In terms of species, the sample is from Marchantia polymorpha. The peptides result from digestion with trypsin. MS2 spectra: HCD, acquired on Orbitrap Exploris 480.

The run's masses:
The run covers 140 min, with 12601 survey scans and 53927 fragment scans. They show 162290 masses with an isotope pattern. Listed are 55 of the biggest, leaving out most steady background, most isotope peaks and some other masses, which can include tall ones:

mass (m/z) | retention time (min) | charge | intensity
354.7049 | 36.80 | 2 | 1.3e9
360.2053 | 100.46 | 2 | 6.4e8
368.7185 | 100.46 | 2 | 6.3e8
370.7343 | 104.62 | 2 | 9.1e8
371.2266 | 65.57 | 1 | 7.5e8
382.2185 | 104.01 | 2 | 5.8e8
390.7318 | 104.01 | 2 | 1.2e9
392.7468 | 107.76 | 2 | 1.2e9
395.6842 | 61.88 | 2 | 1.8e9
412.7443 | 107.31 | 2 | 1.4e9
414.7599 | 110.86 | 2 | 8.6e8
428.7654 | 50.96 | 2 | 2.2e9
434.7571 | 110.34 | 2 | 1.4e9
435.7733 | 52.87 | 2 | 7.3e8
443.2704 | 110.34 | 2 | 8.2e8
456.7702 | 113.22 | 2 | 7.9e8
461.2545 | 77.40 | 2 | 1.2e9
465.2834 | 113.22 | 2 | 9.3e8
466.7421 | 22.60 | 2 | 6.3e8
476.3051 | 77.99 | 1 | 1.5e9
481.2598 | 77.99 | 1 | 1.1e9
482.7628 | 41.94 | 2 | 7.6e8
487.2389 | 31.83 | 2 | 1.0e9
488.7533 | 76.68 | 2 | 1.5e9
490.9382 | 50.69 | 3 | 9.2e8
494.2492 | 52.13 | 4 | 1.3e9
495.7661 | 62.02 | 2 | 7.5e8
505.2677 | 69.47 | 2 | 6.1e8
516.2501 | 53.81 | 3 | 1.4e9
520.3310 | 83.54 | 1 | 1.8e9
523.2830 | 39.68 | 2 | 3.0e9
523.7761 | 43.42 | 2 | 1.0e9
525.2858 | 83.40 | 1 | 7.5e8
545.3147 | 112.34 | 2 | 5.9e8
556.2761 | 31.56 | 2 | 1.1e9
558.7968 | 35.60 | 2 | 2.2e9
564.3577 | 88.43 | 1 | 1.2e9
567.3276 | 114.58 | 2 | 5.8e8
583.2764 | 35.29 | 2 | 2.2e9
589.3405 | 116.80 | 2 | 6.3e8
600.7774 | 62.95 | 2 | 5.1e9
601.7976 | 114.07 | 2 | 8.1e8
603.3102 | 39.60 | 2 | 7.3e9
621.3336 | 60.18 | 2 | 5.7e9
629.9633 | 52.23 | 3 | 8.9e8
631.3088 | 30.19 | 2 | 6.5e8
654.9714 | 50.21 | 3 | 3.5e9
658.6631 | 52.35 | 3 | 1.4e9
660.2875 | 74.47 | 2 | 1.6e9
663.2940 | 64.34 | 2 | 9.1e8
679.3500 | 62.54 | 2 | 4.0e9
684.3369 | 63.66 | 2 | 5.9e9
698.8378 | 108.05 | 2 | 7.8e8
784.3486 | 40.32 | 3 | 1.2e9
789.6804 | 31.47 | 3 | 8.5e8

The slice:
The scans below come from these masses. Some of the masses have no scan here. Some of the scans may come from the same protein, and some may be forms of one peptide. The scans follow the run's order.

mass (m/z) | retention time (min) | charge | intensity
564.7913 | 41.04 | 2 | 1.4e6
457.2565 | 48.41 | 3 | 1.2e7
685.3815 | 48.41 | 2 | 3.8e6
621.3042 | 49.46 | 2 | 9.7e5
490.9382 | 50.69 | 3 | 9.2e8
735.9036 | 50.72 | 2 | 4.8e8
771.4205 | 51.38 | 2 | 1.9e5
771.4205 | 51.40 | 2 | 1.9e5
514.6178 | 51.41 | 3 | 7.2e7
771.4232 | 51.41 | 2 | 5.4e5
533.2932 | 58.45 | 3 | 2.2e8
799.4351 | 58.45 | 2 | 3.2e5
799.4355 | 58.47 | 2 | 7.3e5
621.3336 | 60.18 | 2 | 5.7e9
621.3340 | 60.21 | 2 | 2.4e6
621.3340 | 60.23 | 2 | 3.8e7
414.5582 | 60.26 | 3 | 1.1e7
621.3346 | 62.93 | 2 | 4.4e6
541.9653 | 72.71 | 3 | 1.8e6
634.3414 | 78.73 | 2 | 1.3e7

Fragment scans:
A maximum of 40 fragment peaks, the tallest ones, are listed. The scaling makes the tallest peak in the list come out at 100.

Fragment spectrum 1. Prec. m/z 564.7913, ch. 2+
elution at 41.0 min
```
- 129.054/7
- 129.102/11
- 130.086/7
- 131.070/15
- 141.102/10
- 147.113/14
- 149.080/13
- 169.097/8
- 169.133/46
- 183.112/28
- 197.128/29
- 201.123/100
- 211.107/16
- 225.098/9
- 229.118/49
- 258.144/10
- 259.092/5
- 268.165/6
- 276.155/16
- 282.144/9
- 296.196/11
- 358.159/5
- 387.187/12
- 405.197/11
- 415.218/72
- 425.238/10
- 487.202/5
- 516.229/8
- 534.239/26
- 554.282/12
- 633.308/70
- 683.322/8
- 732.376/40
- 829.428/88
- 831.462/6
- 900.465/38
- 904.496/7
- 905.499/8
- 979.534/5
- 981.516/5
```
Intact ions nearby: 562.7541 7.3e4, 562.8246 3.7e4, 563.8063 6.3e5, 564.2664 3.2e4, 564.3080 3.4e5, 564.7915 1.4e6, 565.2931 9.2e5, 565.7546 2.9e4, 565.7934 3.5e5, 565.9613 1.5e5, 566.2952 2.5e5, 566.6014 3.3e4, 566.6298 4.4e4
Peak identities:
y1-H2O: 129.102
y1-NH3: 130.086
int AP-CO: 141.102
y1: 147.113
int AP: 169.097
int PV-CO: 169.133
int PV: 197.128
a2: 201.123
b2-H2O: 211.107
b2: 229.118
y2-H2O: 258.144
int EE: 259.092
int VAP: 268.165
y2: 276.155
b3-H2O: 282.144
int PVV: 296.196
int VEE: 358.159
y3-H2O: 387.187
y3: 405.197
y7^2: 415.218
int PVVE: 425.238
int VEEE: 487.202
y4-H2O: 516.229
y4: 534.239
int PVVEE: 554.282
y5: 633.308
int PVVEEE: 683.322
y6: 732.376
y7: 829.428
y8: 900.465
y9-H2O: 981.516
Matches:
* EVAPVVEEEK 99%
From: Biotin carboxyl carrier protein of acetyl-CoA carboxylase (AXG93_3932s1090, A0A176VKB0)

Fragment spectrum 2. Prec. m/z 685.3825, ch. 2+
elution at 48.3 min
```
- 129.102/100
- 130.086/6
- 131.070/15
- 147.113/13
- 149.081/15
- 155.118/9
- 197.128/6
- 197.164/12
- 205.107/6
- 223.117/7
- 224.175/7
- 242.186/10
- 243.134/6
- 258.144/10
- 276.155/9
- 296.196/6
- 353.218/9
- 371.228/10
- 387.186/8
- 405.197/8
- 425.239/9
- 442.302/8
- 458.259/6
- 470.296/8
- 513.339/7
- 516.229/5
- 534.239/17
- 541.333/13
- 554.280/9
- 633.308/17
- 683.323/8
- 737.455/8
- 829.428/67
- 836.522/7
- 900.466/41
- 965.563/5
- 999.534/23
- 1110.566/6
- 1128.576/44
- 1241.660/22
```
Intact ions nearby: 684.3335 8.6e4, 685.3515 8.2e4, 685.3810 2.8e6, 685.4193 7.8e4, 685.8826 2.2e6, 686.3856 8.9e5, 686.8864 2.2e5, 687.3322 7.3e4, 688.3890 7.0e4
Compared with scan 1, the neutral mass is about 241.18 Da heavier. The peaks in common include scan 1's y1, y2, y3, y4, y5, y7 and y8. Moved by the same mass: scan 1's b2 to 470.296 (b4 here).
Peak identities:
y1-H2O: 129.102
y1-NH3: 130.086
y1: 147.113
int PV: 197.128
b2-H2O: 224.175
b2: 242.186
int LE: 243.134
y2-H2O: 258.144
y2: 276.155
int PVV: 296.196
b3-H2O: 353.218
b3: 371.228
y3-H2O: 387.186
y3: 405.197
int PVVE: 425.239
a4: 442.302
b4: 470.296
a5: 513.339
y4-H2O: 516.229
y4: 534.239
b5: 541.333
int PVVEE: 554.280
y5: 633.308
int PVVEEE: 683.323
b7: 737.455
y7: 829.428
b8: 836.522
y8: 900.466
b9: 965.563
y9: 999.534
y10-H2O: 1110.566
y10: 1128.576
y11: 1241.660
Matches:
* KLEVAPVVEEEK 99%
From: Biotin carboxyl carrier protein of acetyl-CoA carboxylase (AXG93_3932s1090, A0A176VKB0)

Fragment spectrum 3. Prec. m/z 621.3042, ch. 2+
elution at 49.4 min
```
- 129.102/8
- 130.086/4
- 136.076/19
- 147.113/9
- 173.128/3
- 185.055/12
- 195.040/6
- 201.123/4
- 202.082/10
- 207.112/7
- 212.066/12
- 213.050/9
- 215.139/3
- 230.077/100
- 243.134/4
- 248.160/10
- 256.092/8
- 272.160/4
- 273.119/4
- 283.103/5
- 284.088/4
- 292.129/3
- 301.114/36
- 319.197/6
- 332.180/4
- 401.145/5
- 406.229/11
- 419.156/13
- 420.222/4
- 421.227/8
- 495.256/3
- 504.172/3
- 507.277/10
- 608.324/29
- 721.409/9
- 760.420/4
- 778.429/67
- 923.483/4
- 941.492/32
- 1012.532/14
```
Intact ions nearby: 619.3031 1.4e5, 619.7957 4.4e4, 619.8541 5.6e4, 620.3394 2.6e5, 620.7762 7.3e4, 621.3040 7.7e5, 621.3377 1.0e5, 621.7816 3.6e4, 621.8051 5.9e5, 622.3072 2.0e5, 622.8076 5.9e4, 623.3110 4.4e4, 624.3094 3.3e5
Peak identities:
y1-H2O: 129.102
y1-NH3: 130.086
imm(Y): 136.076
y1: 147.113
a2: 202.082
b2-H2O: 212.066
b2-NH3: 213.050
int IT: 215.139
b2: 230.077
y2: 248.160
int GIT: 272.160
a3: 273.119
b3-H2O: 283.103
b3-NH3: 284.088
int AYG: 292.129
b3: 301.114
y3: 319.197
y4: 406.229
b5-NH3: 504.172
y5: 507.277
y6: 608.324
y7: 721.409
y8-H2O: 760.420
y8: 778.429
y9-H2O: 923.483
y9: 941.492
y10: 1012.532
Matches:
* DNAYGITTSATK 99%
From: Biotin carboxyl carrier protein of acetyl-CoA carboxylase (AXG93_3932s1090, A0A176VKB0)

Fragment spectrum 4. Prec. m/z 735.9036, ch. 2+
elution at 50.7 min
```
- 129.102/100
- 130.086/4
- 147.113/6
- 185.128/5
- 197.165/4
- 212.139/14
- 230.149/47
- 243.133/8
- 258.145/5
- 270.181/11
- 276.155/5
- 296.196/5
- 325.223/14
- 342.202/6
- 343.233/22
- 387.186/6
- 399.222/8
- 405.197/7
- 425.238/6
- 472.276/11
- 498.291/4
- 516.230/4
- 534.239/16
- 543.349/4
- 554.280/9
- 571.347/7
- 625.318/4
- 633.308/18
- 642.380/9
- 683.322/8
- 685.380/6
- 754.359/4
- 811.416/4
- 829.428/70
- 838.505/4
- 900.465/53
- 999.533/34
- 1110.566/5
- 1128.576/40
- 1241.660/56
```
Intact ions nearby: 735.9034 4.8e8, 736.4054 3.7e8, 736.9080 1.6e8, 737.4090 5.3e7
Compared with scan 2, this peptide measures about 101.04 Da heavier. The peaks in common include scan 2's y3, y4, y5, y7, y8, y9, y10 and y11. Shifted by that mass: scan 2's b2 to 343.233 (b3 here), b3 to 472.276 (b4 here), b4 to 571.347 (b5 here), b5 to 642.380 (b6 here), b7 to 838.505 (b8 here).
Peak identities:
y1-H2O: 129.102
y1-NH3: 130.086
y1: 147.113
b2-H2O: 212.139
b2: 230.149
int LE: 243.133
y2-H2O: 258.145
y2: 276.155
int PVV: 296.196
b3-H2O: 325.223
int LEV: 342.202
b3: 343.233
y3-H2O: 387.186
y3: 405.197
int PVVE: 425.238
b4: 472.276
y4-H2O: 516.230
y4: 534.239
a5: 543.349
int PVVEE: 554.280
b5: 571.347
y5: 633.308
b6: 642.380
int PVVEEE: 683.322
y12^2: 685.380
y7-H2O: 811.416
y7: 829.428
b8: 838.505
y8: 900.465
y9: 999.533
y10-H2O: 1110.566
y10: 1128.576
y11: 1241.660
Matches:
* TKLEVAPVVEEEK 99%
From: Biotin carboxyl carrier protein of acetyl-CoA carboxylase (AXG93_3932s1090, A0A176VKB0)

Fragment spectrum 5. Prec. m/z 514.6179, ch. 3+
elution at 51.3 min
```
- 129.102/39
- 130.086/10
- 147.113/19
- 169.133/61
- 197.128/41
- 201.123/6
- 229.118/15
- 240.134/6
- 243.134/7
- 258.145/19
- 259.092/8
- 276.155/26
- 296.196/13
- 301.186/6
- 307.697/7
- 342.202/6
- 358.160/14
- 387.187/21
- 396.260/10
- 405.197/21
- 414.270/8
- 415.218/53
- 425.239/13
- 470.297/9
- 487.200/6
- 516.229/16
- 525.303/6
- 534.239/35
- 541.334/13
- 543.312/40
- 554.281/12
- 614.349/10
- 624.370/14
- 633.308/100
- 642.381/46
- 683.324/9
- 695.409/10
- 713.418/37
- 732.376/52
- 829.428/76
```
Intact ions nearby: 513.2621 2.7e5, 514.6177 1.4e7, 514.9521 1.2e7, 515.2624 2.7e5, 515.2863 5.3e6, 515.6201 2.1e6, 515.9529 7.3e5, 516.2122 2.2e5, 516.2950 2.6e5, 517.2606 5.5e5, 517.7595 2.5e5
Against scan 4, the neutral mass is about 71.04 Da heavier. The peaks in common include scan 4's y1, y2, y3, y4, y5 and y7. Shifted by that mass: that scan's b2 to 301.186 (b3 here), b3 to 414.270 (b4 here), b4 to 543.312 (b5 here), b5 to 642.381 (b6 here), b6 to 713.418 (b7 here).
Peak identities:
y1-H2O: 129.102
y1-NH3: 130.086
y1: 147.113
int PV-CO: 169.133
int PV: 197.128
int EV-CO: 201.123
int EV: 229.118
int LE: 243.134
y2-H2O: 258.145
int EE: 259.092
y2: 276.155
int PVV: 296.196
b3: 301.186
int LEV: 342.202
int VEE: 358.160
y3-H2O: 387.187
b4-H2O: 396.260
y3: 405.197
b4: 414.270
y7^2: 415.218
int PVVE: 425.239
int KLEV: 470.297
int VEEE: 487.200
y4-H2O: 516.229
b5-H2O: 525.303
y4: 534.239
b5: 543.312
int PVVEE: 554.281
b6-H2O: 624.370
y5: 633.308
b6: 642.381
int PVVEEE: 683.324
b7-H2O: 695.409
b7: 713.418
y6: 732.376
y7: 829.428
Matches:
* ATKLEVAPVVEEEK 99%
From: Biotin carboxyl carrier protein of acetyl-CoA carboxylase (AXG93_3932s1090, A0A176VKB0)

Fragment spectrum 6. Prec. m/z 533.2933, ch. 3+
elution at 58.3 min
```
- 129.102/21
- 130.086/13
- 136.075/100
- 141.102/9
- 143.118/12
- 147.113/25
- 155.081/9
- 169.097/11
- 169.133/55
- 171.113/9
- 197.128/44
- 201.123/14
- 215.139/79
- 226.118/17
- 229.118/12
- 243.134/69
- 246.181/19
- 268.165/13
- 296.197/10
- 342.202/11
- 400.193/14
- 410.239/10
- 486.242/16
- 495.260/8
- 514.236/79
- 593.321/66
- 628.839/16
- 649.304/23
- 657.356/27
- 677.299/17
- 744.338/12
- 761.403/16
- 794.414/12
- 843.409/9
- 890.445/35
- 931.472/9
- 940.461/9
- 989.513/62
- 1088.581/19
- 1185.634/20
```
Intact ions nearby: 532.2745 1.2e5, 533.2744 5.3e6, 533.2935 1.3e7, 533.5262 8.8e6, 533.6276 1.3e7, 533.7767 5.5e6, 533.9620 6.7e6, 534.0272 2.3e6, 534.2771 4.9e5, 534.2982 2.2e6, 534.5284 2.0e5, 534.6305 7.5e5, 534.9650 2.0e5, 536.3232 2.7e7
Peak identities:
y1-H2O: 129.102
y1-NH3: 130.086
int AP-CO: 141.102
int VA-CO: 143.118
y1: 147.113
int AP: 169.097
int PV-CO: 169.133
int VA: 171.113
int PV: 197.128
int EV-CO: 201.123
a2: 215.139
int EV: 229.118
b2: 243.134
y2: 246.181
int VAP: 268.165
int PVV: 296.197
b3: 342.202
y8^2: 495.260
y10^2: 593.321
y11^2: 628.839
y6: 761.403
y7: 890.445
y8: 989.513
y9: 1088.581
y10: 1185.634
Matches:
* LEVAPVVEEEKEVK 99%
From: Biotin carboxyl carrier protein of acetyl-CoA carboxylase (AXG93_3932s1090, A0A176VKB0)
Probable co-eluting peptide: RDQNYPGAIAIHHPNVAEK, charge 4, m/z 533.28; its peaks: b3 400.193, b4 514.236, y6 657.356, b5 677.299, y7 794.414, y8 931.472

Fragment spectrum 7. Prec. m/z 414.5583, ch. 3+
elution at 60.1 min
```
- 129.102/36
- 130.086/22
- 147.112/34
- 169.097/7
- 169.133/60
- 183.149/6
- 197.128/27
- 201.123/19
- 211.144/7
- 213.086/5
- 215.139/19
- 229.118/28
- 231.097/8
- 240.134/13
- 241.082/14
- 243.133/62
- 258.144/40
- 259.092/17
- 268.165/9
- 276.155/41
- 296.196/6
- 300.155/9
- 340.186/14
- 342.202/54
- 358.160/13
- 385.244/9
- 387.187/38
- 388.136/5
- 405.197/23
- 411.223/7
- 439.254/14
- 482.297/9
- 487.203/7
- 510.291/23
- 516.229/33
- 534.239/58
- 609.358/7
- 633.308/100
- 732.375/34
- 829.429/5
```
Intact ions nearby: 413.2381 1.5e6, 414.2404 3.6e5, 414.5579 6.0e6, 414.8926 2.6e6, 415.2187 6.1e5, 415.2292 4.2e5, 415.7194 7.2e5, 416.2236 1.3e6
Against scan 1, the neutral mass is about 113.09 Da heavier. The peaks in common include scan 1's y1, y2, y3, y4, y5, y6 and y7. Moved by the same mass: that scan's b2 to 342.202 (b3 here).
Peak identities:
y1-H2O: 129.102
y1-NH3: 130.086
y1: 147.112
int AP: 169.097
int PV-CO: 169.133
int PV: 197.128
int EV-CO: 201.123
a2: 215.139
int EV: 229.118
int EE-CO: 231.097
int EE-H2O: 241.082
b2: 243.133
y2-H2O: 258.144
int EE: 259.092
int VAP: 268.165
y2: 276.155
int PVV: 296.196
int EVA: 300.155
b3: 342.202
int VEE: 358.160
y3-H2O: 387.187
int EEE: 388.136
y3: 405.197
a5: 482.297
int VEEE: 487.203
b5: 510.291
y4-H2O: 516.229
y4: 534.239
b6: 609.358
y5: 633.308
y6: 732.375
y7: 829.429
Matches:
* LEVAPVVEEEK 99%
From: Biotin carboxyl carrier protein of acetyl-CoA carboxylase (AXG93_3932s1090, A0A176VKB0)

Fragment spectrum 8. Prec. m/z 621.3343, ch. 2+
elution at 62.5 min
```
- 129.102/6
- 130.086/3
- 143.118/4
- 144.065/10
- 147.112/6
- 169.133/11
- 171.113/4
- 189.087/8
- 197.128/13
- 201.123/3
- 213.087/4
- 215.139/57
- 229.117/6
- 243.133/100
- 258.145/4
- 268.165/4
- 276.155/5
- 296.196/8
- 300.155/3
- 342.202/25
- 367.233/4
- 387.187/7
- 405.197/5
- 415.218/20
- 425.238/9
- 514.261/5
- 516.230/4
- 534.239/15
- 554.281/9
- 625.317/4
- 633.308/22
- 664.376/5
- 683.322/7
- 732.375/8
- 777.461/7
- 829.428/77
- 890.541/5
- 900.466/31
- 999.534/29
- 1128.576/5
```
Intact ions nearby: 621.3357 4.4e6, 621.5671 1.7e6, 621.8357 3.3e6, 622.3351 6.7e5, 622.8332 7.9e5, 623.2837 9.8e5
The same neutral mass as scan 7, at another charge, but 2 min later. Recurring here: scan 7's b3, y1, y2, y3, y4, y5, y6 and y7.
Peak identities:
y1-H2O: 129.102
y1-NH3: 130.086
int VA-CO: 143.118
y1: 147.112
int PV-CO: 169.133
int VA: 171.113
int PV: 197.128
int EV-CO: 201.123
a2: 215.139
int EV: 229.117
b2: 243.133
y2-H2O: 258.145
int VAP: 268.165
y2: 276.155
int PVV: 296.196
int EVA: 300.155
b3: 342.202
int VAPV: 367.233
y3-H2O: 387.187
y3: 405.197
y7^2: 415.218
int PVVE: 425.238
y4-H2O: 516.230
y4: 534.239
int PVVEE: 554.281
y5: 633.308
int PVVEEE: 683.322
y6: 732.375
y7: 829.428
y8: 900.466
y9: 999.534
y10: 1128.576
Matches:
* LEVAPVVEEEK 99%
From: Biotin carboxyl carrier protein of acetyl-CoA carboxylase (AXG93_3932s1090, A0A176VKB0)

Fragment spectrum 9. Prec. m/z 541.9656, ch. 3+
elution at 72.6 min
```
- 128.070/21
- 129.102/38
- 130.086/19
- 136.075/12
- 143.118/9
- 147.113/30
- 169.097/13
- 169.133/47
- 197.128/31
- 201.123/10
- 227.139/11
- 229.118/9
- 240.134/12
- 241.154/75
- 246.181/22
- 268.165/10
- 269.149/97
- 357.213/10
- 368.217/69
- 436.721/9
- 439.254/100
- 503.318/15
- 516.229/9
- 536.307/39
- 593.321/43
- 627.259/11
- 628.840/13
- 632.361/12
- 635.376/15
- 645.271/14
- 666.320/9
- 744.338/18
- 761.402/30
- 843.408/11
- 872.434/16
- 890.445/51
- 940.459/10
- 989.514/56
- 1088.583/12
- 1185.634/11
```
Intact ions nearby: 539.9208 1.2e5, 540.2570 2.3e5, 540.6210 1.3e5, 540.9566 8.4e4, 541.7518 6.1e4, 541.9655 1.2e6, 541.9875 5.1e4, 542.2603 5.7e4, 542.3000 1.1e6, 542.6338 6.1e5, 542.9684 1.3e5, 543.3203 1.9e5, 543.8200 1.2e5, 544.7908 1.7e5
Against scan 6, this peptide measures about 26.02 Da heavier. Recurring here: scan 6's y2, y6, y7, y8, y9, y10, y10^2 and y11^2. Moved by the same mass: scan 6's b2 to 269.149, b3 to 368.217.
Peak identities:
y1-H2O: 129.102
y1-NH3: 130.086
y1: 147.113
int AP: 169.097
int PV-CO: 169.133
int PV: 197.128
int EV-CO: 201.123
int EV: 229.118
a2: 241.154
y2: 246.181
int VAP: 268.165
b2: 269.149
y3-H2O: 357.213
b3: 368.217
y7-H2O^2: 436.721
b4: 439.254
y4: 503.318
int EEEK: 516.229
b5: 536.307
y10^2: 593.321
y11^2: 628.840
y5: 632.361
b6: 635.376
y6: 761.402
y7-H2O: 872.434
y7: 890.445
y8: 989.514
y9: 1088.583
y10: 1185.634
Matches:
* [+26.0157]-LEVAPVVEEEKEVK 90%
From: Biotin carboxyl carrier protein of acetyl-CoA carboxylase (AXG93_3932s1090, A0A176VKB0)

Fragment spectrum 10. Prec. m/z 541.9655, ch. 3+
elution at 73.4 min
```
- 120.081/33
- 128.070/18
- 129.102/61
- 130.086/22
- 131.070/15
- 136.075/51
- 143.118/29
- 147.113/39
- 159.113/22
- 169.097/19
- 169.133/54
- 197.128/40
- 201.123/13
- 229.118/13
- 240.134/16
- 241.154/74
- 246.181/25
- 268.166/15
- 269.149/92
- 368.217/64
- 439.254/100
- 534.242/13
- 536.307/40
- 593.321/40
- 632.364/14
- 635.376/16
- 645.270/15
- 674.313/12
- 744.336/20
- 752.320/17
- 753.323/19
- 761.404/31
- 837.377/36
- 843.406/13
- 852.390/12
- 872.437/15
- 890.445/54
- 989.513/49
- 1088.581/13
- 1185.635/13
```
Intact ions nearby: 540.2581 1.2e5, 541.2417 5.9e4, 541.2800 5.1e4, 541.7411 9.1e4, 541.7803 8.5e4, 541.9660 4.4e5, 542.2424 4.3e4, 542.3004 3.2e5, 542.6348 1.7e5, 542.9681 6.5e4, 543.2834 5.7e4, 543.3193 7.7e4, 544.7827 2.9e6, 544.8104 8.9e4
The same precursor as scan 9. Recurring here: scan 9's y2, y5, y6, y7, y8, y9, y10 and y10^2.
Peak identities:
y1-H2O: 129.102
y1-NH3: 130.086
y1: 147.113
int AP: 169.097
int PV-CO: 169.133
int PV: 197.128
int EV-CO: 201.123
int EV: 229.118
a2: 241.154
y2: 246.181
int VAP: 268.166
b2: 269.149
b3: 368.217
b4: 439.254
b5: 536.307
y10^2: 593.321
y5: 632.364
b6: 635.376
y6: 761.404
y7-H2O: 872.437
y7: 890.445
y8: 989.513
y9: 1088.581
y10: 1185.635
Matches:
* [+26.0157]-LEVAPVVEEEKEVK 90%
From: Biotin carboxyl carrier protein of acetyl-CoA carboxylase (AXG93_3932s1090, A0A176VKB0)

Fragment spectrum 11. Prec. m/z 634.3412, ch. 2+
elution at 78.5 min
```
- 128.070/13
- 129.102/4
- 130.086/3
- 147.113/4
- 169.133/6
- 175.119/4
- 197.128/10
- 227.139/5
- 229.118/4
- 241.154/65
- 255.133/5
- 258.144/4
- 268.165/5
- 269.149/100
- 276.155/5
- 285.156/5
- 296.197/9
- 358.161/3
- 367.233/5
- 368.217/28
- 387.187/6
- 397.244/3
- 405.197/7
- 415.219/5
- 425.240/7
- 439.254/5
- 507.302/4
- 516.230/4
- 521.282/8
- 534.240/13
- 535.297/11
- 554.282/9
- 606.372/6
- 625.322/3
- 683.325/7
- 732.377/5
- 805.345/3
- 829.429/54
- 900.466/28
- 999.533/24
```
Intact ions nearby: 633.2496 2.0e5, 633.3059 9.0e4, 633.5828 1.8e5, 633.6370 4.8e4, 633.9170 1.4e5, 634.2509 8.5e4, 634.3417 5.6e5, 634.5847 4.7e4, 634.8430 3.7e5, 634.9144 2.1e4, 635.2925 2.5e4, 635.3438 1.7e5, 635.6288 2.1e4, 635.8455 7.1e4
Compared with scan 8, the neutral mass is about 26.01 Da heavier. Shared peaks include that scan's y2, y3, y4, y6, y7, y7^2, y8 and y9. Moved by the same mass: scan 8's b2 to 269.149, b3 to 368.217.
Peak identities:
y1-H2O: 129.102
y1-NH3: 130.086
y1: 147.113
int PV-CO: 169.133
int PV: 197.128
int EV: 229.118
a2: 241.154
y2-H2O: 258.144
int VAP: 268.165
b2: 269.149
y2: 276.155
int PVV: 296.197
int VEE: 358.161
int VAPV: 367.233
b3: 368.217
y3-H2O: 387.187
y3: 405.197
y7^2: 415.219
int PVVE: 425.240
b4: 439.254
y4-H2O: 516.230
y4: 534.240
int PVVEE: 554.282
int PVVEEE: 683.325
y6: 732.377
y7: 829.429
y8: 900.466
y9: 999.533
Matches:
* [+26.0157]-LEVAPVVEEEK 85%
* other 15%
From: Biotin carboxyl carrier protein of acetyl-CoA carboxylase (AXG93_3932s1090, A0A176VKB0)

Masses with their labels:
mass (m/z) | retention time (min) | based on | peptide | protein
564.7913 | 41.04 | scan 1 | EVAPVVEEEK | Biotin carboxyl carrier protein of acetyl-CoA carboxylase (A0A176VKB0)
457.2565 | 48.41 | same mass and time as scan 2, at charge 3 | KLEVAPVVEEEK | Biotin carboxyl carrier protein of acetyl-CoA carboxylase (A0A176VKB0)
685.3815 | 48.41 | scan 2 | KLEVAPVVEEEK | Biotin carboxyl carrier protein of acetyl-CoA carboxylase (A0A176VKB0)
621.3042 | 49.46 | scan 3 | DNAYGITTSATK | Biotin carboxyl carrier protein of acetyl-CoA carboxylase (A0A176VKB0)
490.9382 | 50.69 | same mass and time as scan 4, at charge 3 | TKLEVAPVVEEEK | Biotin carboxyl carrier protein of acetyl-CoA carboxylase (A0A176VKB0)
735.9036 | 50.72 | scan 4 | TKLEVAPVVEEEK | Biotin carboxyl carrier protein of acetyl-CoA carboxylase (A0A176VKB0)
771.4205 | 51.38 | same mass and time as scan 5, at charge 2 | ATKLEVAPVVEEEK | Biotin carboxyl carrier protein of acetyl-CoA carboxylase (A0A176VKB0)
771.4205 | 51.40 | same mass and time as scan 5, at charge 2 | ATKLEVAPVVEEEK | Biotin carboxyl carrier protein of acetyl-CoA carboxylase (A0A176VKB0)
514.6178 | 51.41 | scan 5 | ATKLEVAPVVEEEK | Biotin carboxyl carrier protein of acetyl-CoA carboxylase (A0A176VKB0)
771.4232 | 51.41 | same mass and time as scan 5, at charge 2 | ATKLEVAPVVEEEK | Biotin carboxyl carrier protein of acetyl-CoA carboxylase (A0A176VKB0)
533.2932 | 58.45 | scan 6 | LEVAPVVEEEKEVK | Biotin carboxyl carrier protein of acetyl-CoA carboxylase (A0A176VKB0)
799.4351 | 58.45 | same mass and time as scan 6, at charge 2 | LEVAPVVEEEKEVK | Biotin carboxyl carrier protein of acetyl-CoA carboxylase (A0A176VKB0)
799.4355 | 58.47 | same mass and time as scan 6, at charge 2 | LEVAPVVEEEKEVK | Biotin carboxyl carrier protein of acetyl-CoA carboxylase (A0A176VKB0)
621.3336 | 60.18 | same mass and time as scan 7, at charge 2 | LEVAPVVEEEK | Biotin carboxyl carrier protein of acetyl-CoA carboxylase (A0A176VKB0)
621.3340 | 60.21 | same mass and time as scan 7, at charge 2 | LEVAPVVEEEK | Biotin carboxyl carrier protein of acetyl-CoA carboxylase (A0A176VKB0)
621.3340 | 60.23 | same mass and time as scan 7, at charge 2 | LEVAPVVEEEK | Biotin carboxyl carrier protein of acetyl-CoA carboxylase (A0A176VKB0)
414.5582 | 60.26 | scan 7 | LEVAPVVEEEK | Biotin carboxyl carrier protein of acetyl-CoA carboxylase (A0A176VKB0)
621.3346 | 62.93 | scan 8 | LEVAPVVEEEK | Biotin carboxyl carrier protein of acetyl-CoA carboxylase (A0A176VKB0)
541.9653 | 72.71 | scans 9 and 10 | [+26.0157]-LEVAPVVEEEKEVK | Biotin carboxyl carrier protein of acetyl-CoA carboxylase (A0A176VKB0)
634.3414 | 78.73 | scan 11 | [+26.0157]-LEVAPVVEEEK | Biotin carboxyl carrier protein of acetyl-CoA carboxylase (A0A176VKB0)

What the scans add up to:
- Scans 1, 2, 3, 4, 5, 6, 7, 8, 9, 10 and 11: 7 peptides of Biotin carboxyl carrier protein of acetyl-CoA carboxylase (AXG93_3932s1090, A0A176VKB0). These scans cover residues 60-85 of its 275 residues.